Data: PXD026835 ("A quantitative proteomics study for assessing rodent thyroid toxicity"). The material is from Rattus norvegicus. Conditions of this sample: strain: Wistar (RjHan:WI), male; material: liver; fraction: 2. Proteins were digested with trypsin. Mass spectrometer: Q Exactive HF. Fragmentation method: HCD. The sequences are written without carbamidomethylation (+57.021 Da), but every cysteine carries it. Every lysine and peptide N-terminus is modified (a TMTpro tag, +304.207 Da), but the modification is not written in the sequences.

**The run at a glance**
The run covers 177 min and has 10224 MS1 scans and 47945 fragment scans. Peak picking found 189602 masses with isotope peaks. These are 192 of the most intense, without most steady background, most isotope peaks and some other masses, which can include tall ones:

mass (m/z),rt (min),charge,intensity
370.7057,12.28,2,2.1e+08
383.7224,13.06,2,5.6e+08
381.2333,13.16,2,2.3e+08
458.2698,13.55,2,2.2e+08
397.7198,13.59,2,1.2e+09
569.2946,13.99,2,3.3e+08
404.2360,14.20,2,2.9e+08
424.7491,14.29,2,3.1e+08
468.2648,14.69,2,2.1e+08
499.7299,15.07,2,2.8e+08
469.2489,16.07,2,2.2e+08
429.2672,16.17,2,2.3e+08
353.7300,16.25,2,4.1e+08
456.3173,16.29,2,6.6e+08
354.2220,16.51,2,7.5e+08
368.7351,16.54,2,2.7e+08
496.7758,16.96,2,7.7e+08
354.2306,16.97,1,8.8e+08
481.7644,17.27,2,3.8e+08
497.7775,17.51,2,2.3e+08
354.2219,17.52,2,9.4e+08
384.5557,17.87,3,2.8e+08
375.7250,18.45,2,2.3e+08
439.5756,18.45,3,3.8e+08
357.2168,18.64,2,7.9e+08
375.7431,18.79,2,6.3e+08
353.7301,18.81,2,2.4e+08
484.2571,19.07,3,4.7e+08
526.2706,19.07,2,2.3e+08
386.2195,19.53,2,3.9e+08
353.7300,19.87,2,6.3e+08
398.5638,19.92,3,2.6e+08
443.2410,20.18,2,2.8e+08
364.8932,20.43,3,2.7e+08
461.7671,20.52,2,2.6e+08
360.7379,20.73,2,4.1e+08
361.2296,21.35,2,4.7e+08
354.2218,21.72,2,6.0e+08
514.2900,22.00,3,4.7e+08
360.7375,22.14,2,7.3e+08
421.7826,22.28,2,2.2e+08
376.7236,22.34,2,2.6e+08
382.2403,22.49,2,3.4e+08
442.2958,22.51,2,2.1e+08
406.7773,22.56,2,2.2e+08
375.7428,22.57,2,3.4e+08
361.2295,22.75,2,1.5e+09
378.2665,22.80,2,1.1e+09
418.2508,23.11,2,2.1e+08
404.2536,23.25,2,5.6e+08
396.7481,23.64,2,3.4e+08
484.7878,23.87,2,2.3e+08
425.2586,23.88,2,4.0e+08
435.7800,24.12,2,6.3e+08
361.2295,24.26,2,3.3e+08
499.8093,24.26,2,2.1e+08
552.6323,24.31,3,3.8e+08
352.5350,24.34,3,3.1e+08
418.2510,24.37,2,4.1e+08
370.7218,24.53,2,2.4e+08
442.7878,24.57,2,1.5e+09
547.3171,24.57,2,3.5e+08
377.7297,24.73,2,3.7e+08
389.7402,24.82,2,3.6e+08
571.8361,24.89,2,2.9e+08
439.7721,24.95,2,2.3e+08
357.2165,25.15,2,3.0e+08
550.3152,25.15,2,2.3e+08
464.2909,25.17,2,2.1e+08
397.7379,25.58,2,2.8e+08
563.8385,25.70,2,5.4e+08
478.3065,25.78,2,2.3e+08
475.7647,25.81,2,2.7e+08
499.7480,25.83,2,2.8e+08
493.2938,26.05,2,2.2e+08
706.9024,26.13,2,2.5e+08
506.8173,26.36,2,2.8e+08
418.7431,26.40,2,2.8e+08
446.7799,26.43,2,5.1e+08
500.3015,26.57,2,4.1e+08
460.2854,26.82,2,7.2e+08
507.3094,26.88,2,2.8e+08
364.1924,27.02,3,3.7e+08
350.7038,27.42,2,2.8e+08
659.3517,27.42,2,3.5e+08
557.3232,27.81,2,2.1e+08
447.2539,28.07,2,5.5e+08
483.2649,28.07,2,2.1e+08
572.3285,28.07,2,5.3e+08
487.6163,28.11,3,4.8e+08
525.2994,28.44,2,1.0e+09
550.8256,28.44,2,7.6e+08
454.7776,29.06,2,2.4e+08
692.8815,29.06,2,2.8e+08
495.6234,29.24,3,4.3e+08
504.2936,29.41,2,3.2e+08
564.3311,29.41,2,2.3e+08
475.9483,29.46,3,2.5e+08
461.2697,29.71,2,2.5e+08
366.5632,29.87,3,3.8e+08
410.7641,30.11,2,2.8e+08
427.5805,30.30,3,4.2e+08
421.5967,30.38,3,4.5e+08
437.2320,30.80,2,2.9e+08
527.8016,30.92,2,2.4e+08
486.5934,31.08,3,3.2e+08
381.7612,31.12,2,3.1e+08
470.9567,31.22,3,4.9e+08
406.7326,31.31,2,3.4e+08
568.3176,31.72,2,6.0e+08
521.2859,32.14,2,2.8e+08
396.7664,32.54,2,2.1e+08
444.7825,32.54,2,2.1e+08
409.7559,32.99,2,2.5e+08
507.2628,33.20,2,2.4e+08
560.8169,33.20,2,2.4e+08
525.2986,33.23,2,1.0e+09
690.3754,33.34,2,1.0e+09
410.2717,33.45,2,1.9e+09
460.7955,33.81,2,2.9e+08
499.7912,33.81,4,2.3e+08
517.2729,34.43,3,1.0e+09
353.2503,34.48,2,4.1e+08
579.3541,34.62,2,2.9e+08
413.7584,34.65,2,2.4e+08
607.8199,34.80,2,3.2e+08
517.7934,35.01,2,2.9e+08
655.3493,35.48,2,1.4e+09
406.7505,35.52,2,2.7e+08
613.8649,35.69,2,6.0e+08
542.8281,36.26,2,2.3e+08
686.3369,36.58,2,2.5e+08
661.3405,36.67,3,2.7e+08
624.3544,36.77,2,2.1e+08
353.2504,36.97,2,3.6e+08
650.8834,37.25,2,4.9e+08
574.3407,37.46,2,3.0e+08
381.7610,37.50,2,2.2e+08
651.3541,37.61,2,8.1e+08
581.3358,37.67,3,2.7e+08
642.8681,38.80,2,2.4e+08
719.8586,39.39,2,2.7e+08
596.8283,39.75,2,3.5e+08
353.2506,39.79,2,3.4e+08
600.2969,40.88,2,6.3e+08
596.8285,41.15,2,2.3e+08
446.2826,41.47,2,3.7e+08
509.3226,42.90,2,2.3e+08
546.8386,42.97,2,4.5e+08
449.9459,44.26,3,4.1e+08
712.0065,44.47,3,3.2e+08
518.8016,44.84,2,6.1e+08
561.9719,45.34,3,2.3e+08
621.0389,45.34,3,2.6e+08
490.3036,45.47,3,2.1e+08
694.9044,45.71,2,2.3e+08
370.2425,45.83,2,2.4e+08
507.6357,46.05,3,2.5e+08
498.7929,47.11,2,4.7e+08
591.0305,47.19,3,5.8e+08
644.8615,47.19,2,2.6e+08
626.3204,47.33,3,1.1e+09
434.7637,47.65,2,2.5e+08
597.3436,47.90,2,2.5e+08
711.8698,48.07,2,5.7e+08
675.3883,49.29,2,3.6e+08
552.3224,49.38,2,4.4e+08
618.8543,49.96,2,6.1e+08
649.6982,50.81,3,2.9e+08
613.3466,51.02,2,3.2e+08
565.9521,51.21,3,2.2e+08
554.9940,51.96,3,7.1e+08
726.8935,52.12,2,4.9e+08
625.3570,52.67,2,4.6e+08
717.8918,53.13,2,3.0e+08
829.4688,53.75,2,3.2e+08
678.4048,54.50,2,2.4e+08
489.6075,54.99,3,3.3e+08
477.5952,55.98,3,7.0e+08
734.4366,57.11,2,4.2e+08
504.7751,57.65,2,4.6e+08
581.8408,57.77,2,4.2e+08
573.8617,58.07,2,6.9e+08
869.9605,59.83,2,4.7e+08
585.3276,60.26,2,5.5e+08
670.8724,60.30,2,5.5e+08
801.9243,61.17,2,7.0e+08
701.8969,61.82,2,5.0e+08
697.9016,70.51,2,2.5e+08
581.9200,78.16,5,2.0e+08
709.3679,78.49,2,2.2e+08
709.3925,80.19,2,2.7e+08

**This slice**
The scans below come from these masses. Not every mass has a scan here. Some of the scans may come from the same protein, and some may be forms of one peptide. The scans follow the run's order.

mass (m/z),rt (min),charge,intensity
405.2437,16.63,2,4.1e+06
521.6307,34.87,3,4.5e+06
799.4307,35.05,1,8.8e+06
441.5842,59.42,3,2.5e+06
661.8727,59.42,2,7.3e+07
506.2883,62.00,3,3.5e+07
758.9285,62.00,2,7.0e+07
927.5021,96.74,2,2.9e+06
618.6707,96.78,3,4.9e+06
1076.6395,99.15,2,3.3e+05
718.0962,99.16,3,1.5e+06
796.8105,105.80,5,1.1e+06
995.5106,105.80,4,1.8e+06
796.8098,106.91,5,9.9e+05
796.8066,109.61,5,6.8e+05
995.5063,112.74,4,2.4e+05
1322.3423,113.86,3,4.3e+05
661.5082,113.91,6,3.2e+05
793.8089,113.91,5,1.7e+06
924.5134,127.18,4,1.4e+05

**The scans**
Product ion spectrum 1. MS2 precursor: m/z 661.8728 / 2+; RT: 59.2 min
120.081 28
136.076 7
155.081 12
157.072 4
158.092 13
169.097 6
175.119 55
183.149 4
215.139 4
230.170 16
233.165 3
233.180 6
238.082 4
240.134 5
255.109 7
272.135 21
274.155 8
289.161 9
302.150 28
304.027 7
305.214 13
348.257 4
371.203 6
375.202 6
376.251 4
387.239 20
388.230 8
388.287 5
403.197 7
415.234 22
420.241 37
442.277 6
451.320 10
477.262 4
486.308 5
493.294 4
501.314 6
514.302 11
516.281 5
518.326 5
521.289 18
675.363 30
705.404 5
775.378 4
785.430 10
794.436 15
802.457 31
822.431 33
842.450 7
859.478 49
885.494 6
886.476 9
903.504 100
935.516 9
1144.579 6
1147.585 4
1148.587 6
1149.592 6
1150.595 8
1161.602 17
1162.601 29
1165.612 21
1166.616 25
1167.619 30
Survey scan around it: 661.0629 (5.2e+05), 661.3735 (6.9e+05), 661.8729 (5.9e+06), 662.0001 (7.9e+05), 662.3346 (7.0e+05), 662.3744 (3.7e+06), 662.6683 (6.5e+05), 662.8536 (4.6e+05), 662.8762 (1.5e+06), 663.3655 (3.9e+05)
Proposed sequence: DTPGFIVNR
Est. probability: 99%
Fragment assignments: y1 = 175.119; y2 = 289.161; y3 = 388.230; y4 = 501.314; y6 = 705.404; y7 = 802.457; y8 = 903.504; b1 = 420.241; b2 = 521.289; b4 = 675.363; b5 = 822.431; b6 = 935.516; y1-NH3 = 158.092; y2-NH3 = 272.135; y3-NH3 = 371.203; y7-NH3 = 785.430; y8-H2O = 885.494; y8-NH3 = 886.476; a2 = 493.294; a5 = 794.436; int(PG) = 155.081; int(PGF) = 302.150; int(TPGF) = 403.197; int(PGFI) = 415.234; int(PGFIV) = 514.302; imm(F) = 120.081; intact tag = 305.214

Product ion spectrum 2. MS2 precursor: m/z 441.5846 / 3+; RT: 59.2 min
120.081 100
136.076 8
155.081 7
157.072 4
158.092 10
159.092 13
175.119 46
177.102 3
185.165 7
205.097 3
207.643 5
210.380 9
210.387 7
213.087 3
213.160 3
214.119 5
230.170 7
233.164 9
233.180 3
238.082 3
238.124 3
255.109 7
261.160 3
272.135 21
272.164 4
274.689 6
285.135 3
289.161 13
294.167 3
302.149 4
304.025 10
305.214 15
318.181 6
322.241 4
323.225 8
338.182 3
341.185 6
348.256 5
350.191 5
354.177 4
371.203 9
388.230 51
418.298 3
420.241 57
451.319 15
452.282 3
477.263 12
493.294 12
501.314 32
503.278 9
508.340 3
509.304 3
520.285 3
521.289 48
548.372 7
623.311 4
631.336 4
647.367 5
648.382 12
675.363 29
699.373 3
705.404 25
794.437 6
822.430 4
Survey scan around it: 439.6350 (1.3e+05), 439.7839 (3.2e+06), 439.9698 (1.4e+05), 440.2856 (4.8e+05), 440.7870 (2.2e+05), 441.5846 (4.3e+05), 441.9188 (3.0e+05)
The same neutral mass as scan 1, at another charge and at about the same time. Shared peaks include scan 1's b2, b4, b5, y1, y2, y3, y4 and y6.
Proposed sequence: DTPGFIVNR
Est. probability: 99%
Fragment assignments: y1 = 175.119; y2 = 289.161; y3 = 388.230; y4 = 501.314; y5 = 648.382; y6 = 705.404; b1 = 420.241; b2 = 521.289; b4 = 675.363; b5 = 822.430; y1-NH3 = 158.092; y2-NH3 = 272.135; y3-NH3 = 371.203; b2-H2O = 503.278; a2 = 493.294; a4 = 647.367; a5 = 794.437; int(PG) = 155.081; int(GF-CO) = 177.102; int(IV-CO) = 185.165; int(GF) = 205.097; int(IV) = 213.160; int(VN) = 214.119; int(FI-CO) = 233.164; int(FI) = 261.160; int(PGF) = 302.149; int(GFI) = 318.181; imm(F) = 120.081; intact tag = 305.214

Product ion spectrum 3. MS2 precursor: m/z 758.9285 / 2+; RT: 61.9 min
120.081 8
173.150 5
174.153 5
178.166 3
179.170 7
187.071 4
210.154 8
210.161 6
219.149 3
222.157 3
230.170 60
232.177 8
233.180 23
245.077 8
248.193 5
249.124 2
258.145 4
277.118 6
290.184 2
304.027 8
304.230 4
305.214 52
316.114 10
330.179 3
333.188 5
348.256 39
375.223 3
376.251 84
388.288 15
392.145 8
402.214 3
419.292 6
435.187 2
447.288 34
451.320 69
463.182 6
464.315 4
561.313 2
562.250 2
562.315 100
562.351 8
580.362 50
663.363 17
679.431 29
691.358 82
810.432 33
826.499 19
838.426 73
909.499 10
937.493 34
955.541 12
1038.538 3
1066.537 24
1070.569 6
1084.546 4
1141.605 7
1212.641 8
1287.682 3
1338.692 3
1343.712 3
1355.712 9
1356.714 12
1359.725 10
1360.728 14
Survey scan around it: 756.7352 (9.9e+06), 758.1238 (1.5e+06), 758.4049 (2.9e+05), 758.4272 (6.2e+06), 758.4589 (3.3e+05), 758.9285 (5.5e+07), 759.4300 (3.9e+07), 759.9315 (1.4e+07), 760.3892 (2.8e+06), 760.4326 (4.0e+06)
Proposed sequence: AADEFVEK
Est. probability: 99%
Fragment assignments: y1 = 451.320; y2 = 580.362; y3 = 679.431; y4 = 826.499; y5 = 955.541; y6 = 1070.569; y7 = 1141.605; b1 = 376.251; b2 = 447.288; b3 = 562.315; b4 = 691.358; b5 = 838.426; b6 = 937.493; b7 = 1066.537; y2-H2O = 562.351; a1 = 348.256; a2 = 419.292; a4 = 663.363; a5 = 810.432; a6 = 909.499; a7 = 1038.538; int(AD) = 187.071; int(DE) = 245.077; int(EF-CO) = 249.124; int(EF) = 277.118; int(ADE) = 316.114; int(DEF) = 392.145; int(ADEF) = 463.182; imm(F) = 120.081; intact tag = 305.214

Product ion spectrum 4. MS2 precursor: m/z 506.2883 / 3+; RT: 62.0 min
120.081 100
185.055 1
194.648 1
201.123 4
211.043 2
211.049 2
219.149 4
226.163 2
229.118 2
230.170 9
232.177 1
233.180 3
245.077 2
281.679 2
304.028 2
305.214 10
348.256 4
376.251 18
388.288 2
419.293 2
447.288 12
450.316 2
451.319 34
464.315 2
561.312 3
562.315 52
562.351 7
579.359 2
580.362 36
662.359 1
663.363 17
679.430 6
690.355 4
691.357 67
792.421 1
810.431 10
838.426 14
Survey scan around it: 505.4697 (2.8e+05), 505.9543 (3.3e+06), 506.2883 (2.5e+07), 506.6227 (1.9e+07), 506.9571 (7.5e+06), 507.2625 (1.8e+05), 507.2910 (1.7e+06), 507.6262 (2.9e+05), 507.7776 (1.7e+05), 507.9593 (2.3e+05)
The same neutral mass as scan 3, in a different charge state and at about the same time. Shared peaks include scan 3's b1, b2, b3, b4, b5, y1, y2 and y3.
Proposed sequence: AADEFVEK
Est. probability: 99%
Fragment assignments: y1 = 451.319; y1++ = 226.163; y2 = 580.362; y3 = 679.430; b1 = 376.251; b2 = 447.288; b3 = 562.315; b4 = 691.357; b5 = 838.426; y2-H2O = 562.351; y2-H2O++ = 281.679; a1 = 348.256; a2 = 419.293; a4 = 663.363; a5 = 810.431; int(VE-CO) = 201.123; int(VE) = 229.118; int(DE) = 245.077; imm(F) = 120.081; intact tag = 305.214

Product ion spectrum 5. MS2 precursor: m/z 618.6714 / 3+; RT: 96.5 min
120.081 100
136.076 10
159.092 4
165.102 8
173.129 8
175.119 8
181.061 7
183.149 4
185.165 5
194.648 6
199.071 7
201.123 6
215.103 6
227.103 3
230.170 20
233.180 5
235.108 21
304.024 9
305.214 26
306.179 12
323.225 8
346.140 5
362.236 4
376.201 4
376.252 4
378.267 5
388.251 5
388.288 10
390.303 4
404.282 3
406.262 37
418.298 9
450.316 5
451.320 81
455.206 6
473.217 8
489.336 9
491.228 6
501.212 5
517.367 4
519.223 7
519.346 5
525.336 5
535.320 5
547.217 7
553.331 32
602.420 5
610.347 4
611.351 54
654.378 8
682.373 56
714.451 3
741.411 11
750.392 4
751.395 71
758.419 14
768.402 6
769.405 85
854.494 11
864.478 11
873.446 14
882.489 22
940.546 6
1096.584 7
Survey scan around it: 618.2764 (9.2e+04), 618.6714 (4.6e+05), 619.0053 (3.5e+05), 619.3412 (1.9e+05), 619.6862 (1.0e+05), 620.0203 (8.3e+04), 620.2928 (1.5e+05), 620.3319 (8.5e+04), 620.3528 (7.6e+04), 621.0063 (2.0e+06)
Proposed sequence: TFESLVDFCK
Est. probability: 99%
Fragment assignments: y1 = 451.320; y2 = 611.351; y2++ = 306.179; y3 = 758.419; y4 = 873.446; b1 = 406.262; b2 = 553.331; b3 = 682.373; b4 = 769.405; b5 = 882.489; b7 = 1096.584; b2-H2O = 535.320; b4-H2O = 751.395; b5-H2O = 864.478; a1 = 378.267; a2 = 525.336; a3 = 654.378; a4 = 741.411; a5 = 854.494; int(SL-CO) = 173.129; int(SL) = 201.123; int(VD) = 215.103; imm(F) = 120.081; intact tag = 305.214

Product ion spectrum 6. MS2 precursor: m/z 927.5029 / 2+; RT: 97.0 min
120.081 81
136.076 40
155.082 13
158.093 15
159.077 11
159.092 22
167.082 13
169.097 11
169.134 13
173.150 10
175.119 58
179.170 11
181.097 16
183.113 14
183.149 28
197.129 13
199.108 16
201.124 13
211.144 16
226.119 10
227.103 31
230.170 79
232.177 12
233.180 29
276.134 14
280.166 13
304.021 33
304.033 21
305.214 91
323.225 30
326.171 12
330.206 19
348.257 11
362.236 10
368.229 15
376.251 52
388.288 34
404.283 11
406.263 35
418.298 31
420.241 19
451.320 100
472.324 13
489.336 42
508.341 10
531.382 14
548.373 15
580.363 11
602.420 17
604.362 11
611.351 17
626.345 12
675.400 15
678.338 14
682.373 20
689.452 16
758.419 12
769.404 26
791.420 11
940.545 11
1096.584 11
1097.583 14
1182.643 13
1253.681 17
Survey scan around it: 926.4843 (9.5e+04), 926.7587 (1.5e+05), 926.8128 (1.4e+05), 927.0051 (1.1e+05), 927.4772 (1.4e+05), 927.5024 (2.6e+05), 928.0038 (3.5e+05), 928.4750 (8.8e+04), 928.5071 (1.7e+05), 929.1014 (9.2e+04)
The same neutral mass as scan 5, at another charge. Recurring here: that scan's b1, b3, b4, b7, y1, y2 and y3.
Proposed sequence: TFESLVDFCK
Est. probability: 99%
Fragment assignments: y1 = 451.320; y2 = 611.351; y3 = 758.419; b1 = 406.263; b3 = 682.373; b4 = 769.404; b7 = 1096.584; imm(F) = 120.081; intact tag = 305.214; b7 isotope = 1097.583

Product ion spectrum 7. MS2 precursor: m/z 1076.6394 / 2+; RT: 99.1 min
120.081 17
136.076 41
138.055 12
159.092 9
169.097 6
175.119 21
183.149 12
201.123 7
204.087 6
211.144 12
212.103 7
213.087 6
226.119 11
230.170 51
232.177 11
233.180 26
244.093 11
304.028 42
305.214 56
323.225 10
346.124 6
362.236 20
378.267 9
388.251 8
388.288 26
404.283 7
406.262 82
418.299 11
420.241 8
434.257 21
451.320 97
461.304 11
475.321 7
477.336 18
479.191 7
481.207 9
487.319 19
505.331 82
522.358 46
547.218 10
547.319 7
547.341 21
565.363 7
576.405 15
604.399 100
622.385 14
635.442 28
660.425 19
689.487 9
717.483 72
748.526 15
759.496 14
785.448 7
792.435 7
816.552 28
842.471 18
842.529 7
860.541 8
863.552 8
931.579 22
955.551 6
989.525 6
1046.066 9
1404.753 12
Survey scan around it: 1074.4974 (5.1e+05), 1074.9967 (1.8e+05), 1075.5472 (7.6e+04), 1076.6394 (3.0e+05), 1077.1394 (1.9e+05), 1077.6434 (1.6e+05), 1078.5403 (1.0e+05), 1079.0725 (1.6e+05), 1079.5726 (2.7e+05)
Proposed sequence: TVVLVDQTEDILAK
Est. probability: 99%
Fragment assignments: y1 = 451.320; y2 = 522.358; y3 = 635.442; y4 = 748.526; y5 = 863.552; b1 = 406.262; b2 = 505.331; b3 = 604.399; b4 = 717.483; b5 = 816.552; b6 = 931.579; b10 = 1404.753; b2-H2O = 487.319; a1 = 378.267; a2 = 477.336; a3 = 576.405; a4 = 689.487; int(DQ) = 244.093; int(TED) = 346.124; intact tag = 305.214

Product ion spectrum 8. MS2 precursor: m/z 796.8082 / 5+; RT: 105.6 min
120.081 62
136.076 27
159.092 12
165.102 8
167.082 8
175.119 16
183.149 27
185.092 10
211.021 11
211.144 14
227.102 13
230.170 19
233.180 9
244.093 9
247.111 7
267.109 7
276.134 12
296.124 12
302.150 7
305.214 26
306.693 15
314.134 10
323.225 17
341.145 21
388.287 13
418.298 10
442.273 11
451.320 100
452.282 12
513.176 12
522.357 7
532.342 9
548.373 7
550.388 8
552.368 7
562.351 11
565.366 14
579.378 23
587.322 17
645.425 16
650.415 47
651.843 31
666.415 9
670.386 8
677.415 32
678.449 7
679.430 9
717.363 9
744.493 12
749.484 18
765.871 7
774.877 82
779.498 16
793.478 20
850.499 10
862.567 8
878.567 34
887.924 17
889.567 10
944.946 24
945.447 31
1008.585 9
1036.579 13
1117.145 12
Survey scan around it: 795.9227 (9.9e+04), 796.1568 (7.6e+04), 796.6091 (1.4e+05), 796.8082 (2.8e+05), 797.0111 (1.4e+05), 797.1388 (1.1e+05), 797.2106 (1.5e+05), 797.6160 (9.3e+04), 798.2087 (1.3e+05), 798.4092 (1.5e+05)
Proposed sequence: FILDGWHEMDPENPLFQPSPSM(ox)NNLVAQK with an M+1 precursor
Est. probability: 95%
Fragment assignments: y1 = 451.320; y2 = 579.378; y3 = 650.415; y4 = 749.484; y5 = 862.567; b1 = 452.282; b2 = 565.366; b3 = 678.449; b4 = 793.478; b5 = 850.499; b6 = 1036.579; b7++ = 587.322; b8++ = 651.843; b9++ = 717.363; b10++ = 774.877; b12++ = 887.924; b13++ = 944.946; y2-NH3 = 562.351; b10-H2O++ = 765.871; a6 = 1008.585; int(PS-H2O) = 167.082; int(PL-CO) = 183.149; int(PS) = 185.092; int(PL) = 211.144; int(PE) = 227.102; int(EN) = 244.093; int(HE) = 267.109; int(FQ) = 276.134; int(PEN) = 341.145; int(HEMD) = 513.176; imm(F) = 120.081; imm(W) = 159.092; intact tag = 305.214; b13++ isotope = 945.447

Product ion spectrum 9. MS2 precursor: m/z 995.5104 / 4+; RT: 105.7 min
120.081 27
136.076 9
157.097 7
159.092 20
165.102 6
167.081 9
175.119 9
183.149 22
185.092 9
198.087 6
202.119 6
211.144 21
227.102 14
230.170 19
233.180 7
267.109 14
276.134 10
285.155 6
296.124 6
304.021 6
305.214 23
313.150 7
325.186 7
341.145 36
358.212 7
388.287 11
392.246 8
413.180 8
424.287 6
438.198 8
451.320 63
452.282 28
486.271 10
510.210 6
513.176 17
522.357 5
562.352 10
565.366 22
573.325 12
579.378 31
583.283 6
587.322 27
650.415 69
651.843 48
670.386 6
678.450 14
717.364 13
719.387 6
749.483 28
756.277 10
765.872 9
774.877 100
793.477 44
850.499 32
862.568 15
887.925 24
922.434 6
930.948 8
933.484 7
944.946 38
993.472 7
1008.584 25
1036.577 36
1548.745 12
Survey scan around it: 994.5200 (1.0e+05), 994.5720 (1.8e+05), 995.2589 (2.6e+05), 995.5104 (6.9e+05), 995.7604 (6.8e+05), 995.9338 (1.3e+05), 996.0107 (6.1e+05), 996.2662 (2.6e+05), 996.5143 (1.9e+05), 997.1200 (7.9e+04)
Proposed sequence: FILDGWHEMDPENPLFQPSPSM(ox)NNLVAQK
Est. probability: 99%
Fragment assignments: y1 = 451.320; y2 = 579.378; y3 = 650.415; y4 = 749.483; y5 = 862.568; b1 = 452.282; b2 = 565.366; b3 = 678.450; b4 = 793.477; b5 = 850.499; b6 = 1036.577; b7++ = 587.322; b8++ = 651.843; b9++ = 717.364; b10 = 1548.745; b10++ = 774.877; b12++ = 887.925; b13++ = 944.946; b14++ = 993.472; y2-NH3 = 562.352; b10-H2O++ = 765.872; a1 = 424.287; a6 = 1008.584; int(PS-CO) = 157.097; int(PS-H2O) = 167.081; int(PL-CO) = 183.149; int(PS) = 185.092; int(PL) = 211.144; int(PE) = 227.102; int(HE) = 267.109; int(FQ) = 276.134; int(QPS) = 313.150; int(NPL) = 325.186; int(PEN) = 341.145; int(PLF) = 358.212; int(PENP) = 438.198; int(PLFQ) = 486.271; int(GWHE) = 510.210; int(HEMD) = 513.176; imm(F) = 120.081; imm(W) = 159.092; intact tag = 305.214

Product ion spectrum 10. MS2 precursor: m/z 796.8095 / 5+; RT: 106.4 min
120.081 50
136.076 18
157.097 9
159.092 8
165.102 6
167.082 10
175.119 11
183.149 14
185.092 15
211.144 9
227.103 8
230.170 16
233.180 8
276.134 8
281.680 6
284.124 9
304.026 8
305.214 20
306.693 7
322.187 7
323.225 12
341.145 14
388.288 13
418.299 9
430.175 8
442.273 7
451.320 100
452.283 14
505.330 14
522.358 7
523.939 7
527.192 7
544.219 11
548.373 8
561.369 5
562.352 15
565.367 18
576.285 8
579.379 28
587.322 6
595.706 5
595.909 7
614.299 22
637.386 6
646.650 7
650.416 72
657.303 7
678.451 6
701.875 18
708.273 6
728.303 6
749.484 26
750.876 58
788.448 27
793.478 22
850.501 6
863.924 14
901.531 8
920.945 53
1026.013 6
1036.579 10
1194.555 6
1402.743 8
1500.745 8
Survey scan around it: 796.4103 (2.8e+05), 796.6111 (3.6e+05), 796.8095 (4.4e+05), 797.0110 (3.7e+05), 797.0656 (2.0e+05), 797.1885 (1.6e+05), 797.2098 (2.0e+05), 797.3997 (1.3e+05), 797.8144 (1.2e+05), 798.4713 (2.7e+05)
Proposed sequence: FILDGWHEM(ox)DPENPLFQPSPSMNNLVAQK with an M+1 precursor
Est. probability: 45%
Close rivals: FILDGWHEMDPENPLFQPSPSM(ox)NNLVAQK with an M+1 precursor (confidence 40%)
The site of the modification is ambiguous.
Fragment assignments, taking the likeliest candidate: y1 = 451.320; y2 = 579.379; y3 = 650.416; y4 = 749.484; b1 = 452.283; b2 = 565.367; b3 = 678.451; b4 = 793.478; b5 = 850.501; b6 = 1036.579; b7++ = 587.322; y2-H2O = 561.369; y2-NH3 = 562.352; y2-NH3++ = 281.680; b10-CH4SO = 1500.745; int(PEN) = 341.145; int(PSMN) = 430.175; int(PSMNN) = 544.219; int(PSMNNL) = 657.303; imm(F) = 120.081; imm(W) = 159.092; intact tag = 305.214

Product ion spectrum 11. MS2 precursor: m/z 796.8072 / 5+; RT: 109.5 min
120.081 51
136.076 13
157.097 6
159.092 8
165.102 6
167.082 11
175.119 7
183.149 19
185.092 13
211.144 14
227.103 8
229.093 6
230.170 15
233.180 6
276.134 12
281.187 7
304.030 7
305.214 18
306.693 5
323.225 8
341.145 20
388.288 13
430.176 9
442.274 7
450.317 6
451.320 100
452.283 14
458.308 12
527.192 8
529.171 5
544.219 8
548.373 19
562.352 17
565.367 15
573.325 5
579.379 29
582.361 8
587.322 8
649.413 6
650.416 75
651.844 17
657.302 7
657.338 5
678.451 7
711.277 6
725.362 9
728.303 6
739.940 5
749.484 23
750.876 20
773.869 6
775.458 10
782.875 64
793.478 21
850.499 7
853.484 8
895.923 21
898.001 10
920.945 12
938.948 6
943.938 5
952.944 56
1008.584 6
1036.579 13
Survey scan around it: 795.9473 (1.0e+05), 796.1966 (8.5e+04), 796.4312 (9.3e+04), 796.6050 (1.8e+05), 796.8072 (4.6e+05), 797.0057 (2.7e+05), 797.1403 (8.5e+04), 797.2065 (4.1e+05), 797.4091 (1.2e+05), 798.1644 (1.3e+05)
Proposed sequence: FILDGWHEM(ox)DPENPLFQPSPSMNNLVAQK with an M+1 precursor
Est. probability: 95%
Fragment assignments: y1 = 451.320; y2 = 579.379; y3 = 650.416; y4 = 749.484; b1 = 452.283; b2 = 565.367; b3 = 678.451; b4 = 793.478; b5 = 850.499; b6 = 1036.579; b7++ = 587.322; b8++ = 651.844; b9++ = 725.362; b10++ = 782.875; b12++ = 895.923; b13++ = 952.944; y2-NH3 = 562.352; b10-H2O++ = 773.869; b13-H2O++ = 943.938; a6 = 1008.584; int(PS-CO) = 157.097; int(PS-H2O) = 167.082; int(PL-CO) = 183.149; int(PS) = 185.092; int(PL) = 211.144; int(PE) = 227.103; int(NN) = 229.093; int(FQ) = 276.134; int(PEN) = 341.145; int(PSMN) = 430.176; int(HEM(ox)D) = 529.171; int(PSMNN) = 544.219; int(PSMNNL) = 657.302; imm(F) = 120.081; imm(W) = 159.092; intact tag = 305.214

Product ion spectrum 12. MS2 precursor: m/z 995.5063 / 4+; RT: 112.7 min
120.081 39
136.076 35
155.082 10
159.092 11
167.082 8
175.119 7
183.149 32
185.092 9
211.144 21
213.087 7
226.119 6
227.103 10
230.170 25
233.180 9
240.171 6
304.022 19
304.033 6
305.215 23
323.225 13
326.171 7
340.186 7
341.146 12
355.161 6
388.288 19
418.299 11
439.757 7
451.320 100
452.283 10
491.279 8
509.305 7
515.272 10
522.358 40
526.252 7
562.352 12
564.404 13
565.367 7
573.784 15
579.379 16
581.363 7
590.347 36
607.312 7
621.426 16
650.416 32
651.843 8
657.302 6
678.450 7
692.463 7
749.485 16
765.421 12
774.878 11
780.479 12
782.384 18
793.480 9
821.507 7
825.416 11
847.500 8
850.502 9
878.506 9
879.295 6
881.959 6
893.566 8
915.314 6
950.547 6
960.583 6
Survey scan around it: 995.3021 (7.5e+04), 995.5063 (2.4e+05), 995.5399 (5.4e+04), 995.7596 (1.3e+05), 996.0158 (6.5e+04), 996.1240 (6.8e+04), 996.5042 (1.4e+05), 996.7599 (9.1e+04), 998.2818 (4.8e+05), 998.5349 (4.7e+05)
The same precursor as scan 9, but 7 min later. The peaks in common include scan 9's b4, b5, b8++, b10++, y1, y2, y3 and y4.
Proposed sequence: FILDGWHEMDPENPLFQPSPSM(ox)NNLVAQK
Est. probability: 80%
Close rivals: FILDGWHEM(ox)DPENPLFQPSPSMNNLVAQK (confidence 10%)
The site of the modification is ambiguous.
Fragment assignments, taking the likeliest candidate: y1 = 451.320; y2 = 579.379; y3 = 650.416; y4 = 749.485; b1 = 452.283; b2 = 565.367; b3 = 678.450; b4 = 793.480; b5 = 850.502; b8++ = 651.843; b10++ = 774.878; y2-NH3 = 562.352; int(PEN) = 341.146; imm(F) = 120.081; imm(W) = 159.092; intact tag = 305.215

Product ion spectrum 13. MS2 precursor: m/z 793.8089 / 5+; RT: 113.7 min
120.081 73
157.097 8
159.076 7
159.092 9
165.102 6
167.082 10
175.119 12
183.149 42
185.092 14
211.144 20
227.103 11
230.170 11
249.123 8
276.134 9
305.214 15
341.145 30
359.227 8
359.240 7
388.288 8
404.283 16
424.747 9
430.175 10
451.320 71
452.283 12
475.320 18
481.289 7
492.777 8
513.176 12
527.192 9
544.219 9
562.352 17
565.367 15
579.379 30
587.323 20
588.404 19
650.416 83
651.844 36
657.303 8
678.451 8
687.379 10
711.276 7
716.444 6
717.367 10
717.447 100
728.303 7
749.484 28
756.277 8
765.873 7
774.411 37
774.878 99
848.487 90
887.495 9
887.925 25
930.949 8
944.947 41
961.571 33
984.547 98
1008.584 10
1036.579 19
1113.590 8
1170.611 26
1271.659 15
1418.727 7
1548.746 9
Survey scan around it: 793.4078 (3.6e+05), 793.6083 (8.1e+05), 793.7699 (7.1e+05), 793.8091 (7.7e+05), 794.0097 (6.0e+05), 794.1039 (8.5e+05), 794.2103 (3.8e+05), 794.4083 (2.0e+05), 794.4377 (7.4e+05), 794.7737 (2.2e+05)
Proposed sequence: FILDGWHEMDPENPLFQPSPSMNNLVAQK with an M+2 precursor
Est. probability: 95%
Fragment assignments: y1 = 451.320; y2 = 579.379; y3 = 650.416; y4 = 749.484; b1 = 452.283; b2 = 565.367; b3 = 678.451; b6 = 1036.579; b7++ = 587.323; b8++ = 651.844; b9++ = 717.367; b10 = 1548.746; b10++ = 774.878; b12++ = 887.925; b13++ = 944.947; y2-NH3 = 562.352; b10-H2O++ = 765.873; a6 = 1008.584; int(PS-CO) = 157.097; int(PS-H2O) = 167.082; int(PL-CO) = 183.149; int(PS) = 185.092; int(PL) = 211.144; int(PE) = 227.103; int(FQ) = 276.134; int(PEN) = 341.145; int(PSMN) = 430.175; int(HEMD) = 513.176; int(PSMNN) = 544.219; int(PSMNNL) = 657.303; imm(F) = 120.081; imm(W) = 159.092; intact tag = 305.214

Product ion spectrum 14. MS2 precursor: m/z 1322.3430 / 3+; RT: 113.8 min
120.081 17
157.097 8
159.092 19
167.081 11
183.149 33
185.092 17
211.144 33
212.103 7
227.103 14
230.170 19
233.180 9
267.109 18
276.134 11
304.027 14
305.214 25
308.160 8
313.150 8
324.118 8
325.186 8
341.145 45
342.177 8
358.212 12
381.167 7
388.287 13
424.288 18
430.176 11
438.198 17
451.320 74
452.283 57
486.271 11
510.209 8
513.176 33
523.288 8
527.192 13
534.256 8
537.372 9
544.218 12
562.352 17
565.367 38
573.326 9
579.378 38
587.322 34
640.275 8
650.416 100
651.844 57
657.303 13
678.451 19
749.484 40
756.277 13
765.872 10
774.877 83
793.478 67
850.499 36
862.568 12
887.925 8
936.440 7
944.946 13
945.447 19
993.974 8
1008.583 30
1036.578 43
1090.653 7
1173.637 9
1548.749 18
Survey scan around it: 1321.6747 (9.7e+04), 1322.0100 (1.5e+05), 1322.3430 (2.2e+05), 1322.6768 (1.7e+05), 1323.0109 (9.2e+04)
Proposed sequence: FILDGWHEMDPENPLFQPSPSMNNLVAQK with an M+2 precursor
Est. probability: 98%
Fragment assignments: y1 = 451.320; y2 = 579.378; y3 = 650.416; y4 = 749.484; y5 = 862.568; y7 = 1090.653; b1 = 452.283; b2 = 565.367; b3 = 678.451; b4 = 793.478; b5 = 850.499; b6 = 1036.578; b7 = 1173.637; b7++ = 587.322; b8++ = 651.844; b10 = 1548.749; b10++ = 774.877; b12++ = 887.925; b13++ = 944.946; y2-NH3 = 562.352; b10-H2O++ = 765.872; b13-NH3++ = 936.440; a1 = 424.288; a2 = 537.372; a6 = 1008.583; int(PS-CO) = 157.097; int(PS-H2O) = 167.081; int(PL-CO) = 183.149; int(PS) = 185.092; int(PL) = 211.144; int(NP) = 212.103; int(PE) = 227.103; int(HE) = 267.109; int(FQ) = 276.134; int(QPS) = 313.150; int(NPL) = 325.186; int(PEN) = 341.145; int(NNL) = 342.177; int(PLF) = 358.212; int(GWH) = 381.167; int(PSMN) = 430.176; int(PENP) = 438.198; int(PLFQ) = 486.271; int(GWHE) = 510.209; int(HEMD) = 513.176; int(PSMNN) = 544.218; int(PSMNNL) = 657.303; imm(F) = 120.081; imm(W) = 159.092; intact tag = 305.214; b13++ isotope = 945.447

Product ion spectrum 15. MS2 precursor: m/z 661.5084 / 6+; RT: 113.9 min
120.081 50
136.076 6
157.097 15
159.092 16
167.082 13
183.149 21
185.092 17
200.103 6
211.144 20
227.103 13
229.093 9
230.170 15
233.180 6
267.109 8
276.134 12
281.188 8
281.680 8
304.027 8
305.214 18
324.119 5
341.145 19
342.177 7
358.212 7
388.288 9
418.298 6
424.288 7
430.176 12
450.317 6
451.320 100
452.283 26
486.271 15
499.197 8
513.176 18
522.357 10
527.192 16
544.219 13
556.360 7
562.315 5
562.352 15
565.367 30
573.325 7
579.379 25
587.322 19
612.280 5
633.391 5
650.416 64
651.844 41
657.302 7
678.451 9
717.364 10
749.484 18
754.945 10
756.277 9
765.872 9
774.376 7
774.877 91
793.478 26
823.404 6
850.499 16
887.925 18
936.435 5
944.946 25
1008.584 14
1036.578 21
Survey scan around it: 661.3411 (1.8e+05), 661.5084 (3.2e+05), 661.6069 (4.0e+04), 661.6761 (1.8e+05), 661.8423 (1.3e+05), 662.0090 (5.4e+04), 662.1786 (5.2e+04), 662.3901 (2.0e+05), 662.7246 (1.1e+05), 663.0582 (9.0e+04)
Proposed sequence: FILDGWHEMDPENPLFQPSPSMNNLVAQK with an M+1 precursor
Est. probability: 98%
Fragment assignments: y1 = 451.320; y2 = 579.379; y3 = 650.416; y4 = 749.484; b1 = 452.283; b2 = 565.367; b3 = 678.451; b4 = 793.478; b5 = 850.499; b6 = 1036.578; b7++ = 587.322; b8++ = 651.844; b9++ = 717.364; b10++ = 774.877; b11++ = 823.404; b12++ = 887.925; b13++ = 944.946; y2-NH3 = 562.352; y2-NH3++ = 281.680; y3-NH3 = 633.391; b10-H2O++ = 765.872; b13-NH3++ = 936.435; a1 = 424.288; a6 = 1008.584; int(PS-CO) = 157.097; int(PS-H2O) = 167.082; int(PL-CO) = 183.149; int(PS) = 185.092; int(AQ) = 200.103; int(PL) = 211.144; int(PE) = 227.103; int(NN) = 229.093; int(HE) = 267.109; int(FQ) = 276.134; int(PEN) = 341.145; int(NNL) = 342.177; int(PLF) = 358.212; int(PSMN) = 430.176; int(PLFQ) = 486.271; int(HEMD) = 513.176; int(PSMNN) = 544.219; int(PSMNNL) = 657.302; imm(F) = 120.081; imm(W) = 159.092; intact tag = 305.214

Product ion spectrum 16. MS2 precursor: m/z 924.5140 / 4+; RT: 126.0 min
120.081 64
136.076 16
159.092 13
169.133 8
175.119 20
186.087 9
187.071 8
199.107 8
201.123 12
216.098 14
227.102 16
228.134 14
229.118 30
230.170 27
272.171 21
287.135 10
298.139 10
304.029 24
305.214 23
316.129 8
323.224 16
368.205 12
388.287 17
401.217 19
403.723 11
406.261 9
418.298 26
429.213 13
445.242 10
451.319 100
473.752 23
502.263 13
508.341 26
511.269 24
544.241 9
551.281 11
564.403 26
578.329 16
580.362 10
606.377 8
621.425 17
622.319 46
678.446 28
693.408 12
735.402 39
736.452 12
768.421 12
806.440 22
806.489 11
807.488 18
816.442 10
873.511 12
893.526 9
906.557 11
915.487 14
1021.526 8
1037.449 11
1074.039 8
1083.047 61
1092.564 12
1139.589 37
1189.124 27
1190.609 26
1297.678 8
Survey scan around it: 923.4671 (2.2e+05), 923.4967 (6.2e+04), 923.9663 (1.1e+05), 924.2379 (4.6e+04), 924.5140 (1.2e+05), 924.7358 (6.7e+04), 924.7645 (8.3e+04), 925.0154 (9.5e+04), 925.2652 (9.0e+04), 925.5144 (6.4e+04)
Proposed sequence: TLSSLSTSTDAASVVHSTDLVVEAIVENLK
Est. probability: 90%
Fragment assignments: y1 = 451.319; y2 = 564.403; y3 = 678.446; y4 = 807.488; y5 = 906.557; b1 = 406.261; b3 = 606.377; b4 = 693.408; b5 = 806.489; b6 = 893.526; b10 = 1297.678; b19++ = 1083.047; b20++ = 1139.589; b21++ = 1189.124; b19-H2O++ = 1074.039; intact tag = 305.214

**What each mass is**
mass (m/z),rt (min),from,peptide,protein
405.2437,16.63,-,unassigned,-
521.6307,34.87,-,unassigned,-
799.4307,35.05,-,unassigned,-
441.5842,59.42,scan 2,DTPGFIVNR,Hadh
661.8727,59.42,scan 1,DTPGFIVNR,Hadh
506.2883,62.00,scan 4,AADEFVEK,Hadh
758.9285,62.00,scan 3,AADEFVEK,Hadh
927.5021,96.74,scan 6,TFESLVDFCK,Hadh
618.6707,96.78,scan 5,TFESLVDFCK,Hadh
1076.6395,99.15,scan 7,TVVLVDQTEDILAK,Hadh
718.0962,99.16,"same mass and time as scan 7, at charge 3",TVVLVDQTEDILAK,Hadh
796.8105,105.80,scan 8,FILDGWHEMDPENPLFQPSPSM(ox)NNLVAQK with an M+1 precursor,Hadh
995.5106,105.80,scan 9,FILDGWHEMDPENPLFQPSPSM(ox)NNLVAQK,Hadh
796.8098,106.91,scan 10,FILDGWHEM(ox)DPENPLFQPSPSMNNLVAQK with an M+1 precursor (site uncertain),Hadh
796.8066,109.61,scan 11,FILDGWHEM(ox)DPENPLFQPSPSMNNLVAQK with an M+1 precursor,Hadh
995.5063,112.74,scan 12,FILDGWHEMDPENPLFQPSPSM(ox)NNLVAQK (site uncertain),Hadh
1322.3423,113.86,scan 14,FILDGWHEMDPENPLFQPSPSMNNLVAQK with an M+2 precursor,Hadh
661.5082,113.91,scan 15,FILDGWHEMDPENPLFQPSPSMNNLVAQK with an M+1 precursor,Hadh
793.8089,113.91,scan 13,FILDGWHEMDPENPLFQPSPSMNNLVAQK with an M+2 precursor,Hadh
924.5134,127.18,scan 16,TLSSLSTSTDAASVVHSTDLVVEAIVENLK,Hadh

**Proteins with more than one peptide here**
- Scans 1, 2, 3, 4, 5, 6, 7, 8, 9, 10, 11, 12, 13, 14, 15 and 16: 6 peptides of Hydroxyacyl-coenzyme A dehydrogenase, mitochondrial (Hadh, Q9WVK7). These scans cover residues 52-65, 88-125, 193-202, 213-221 and 272-300 of its 314 residues.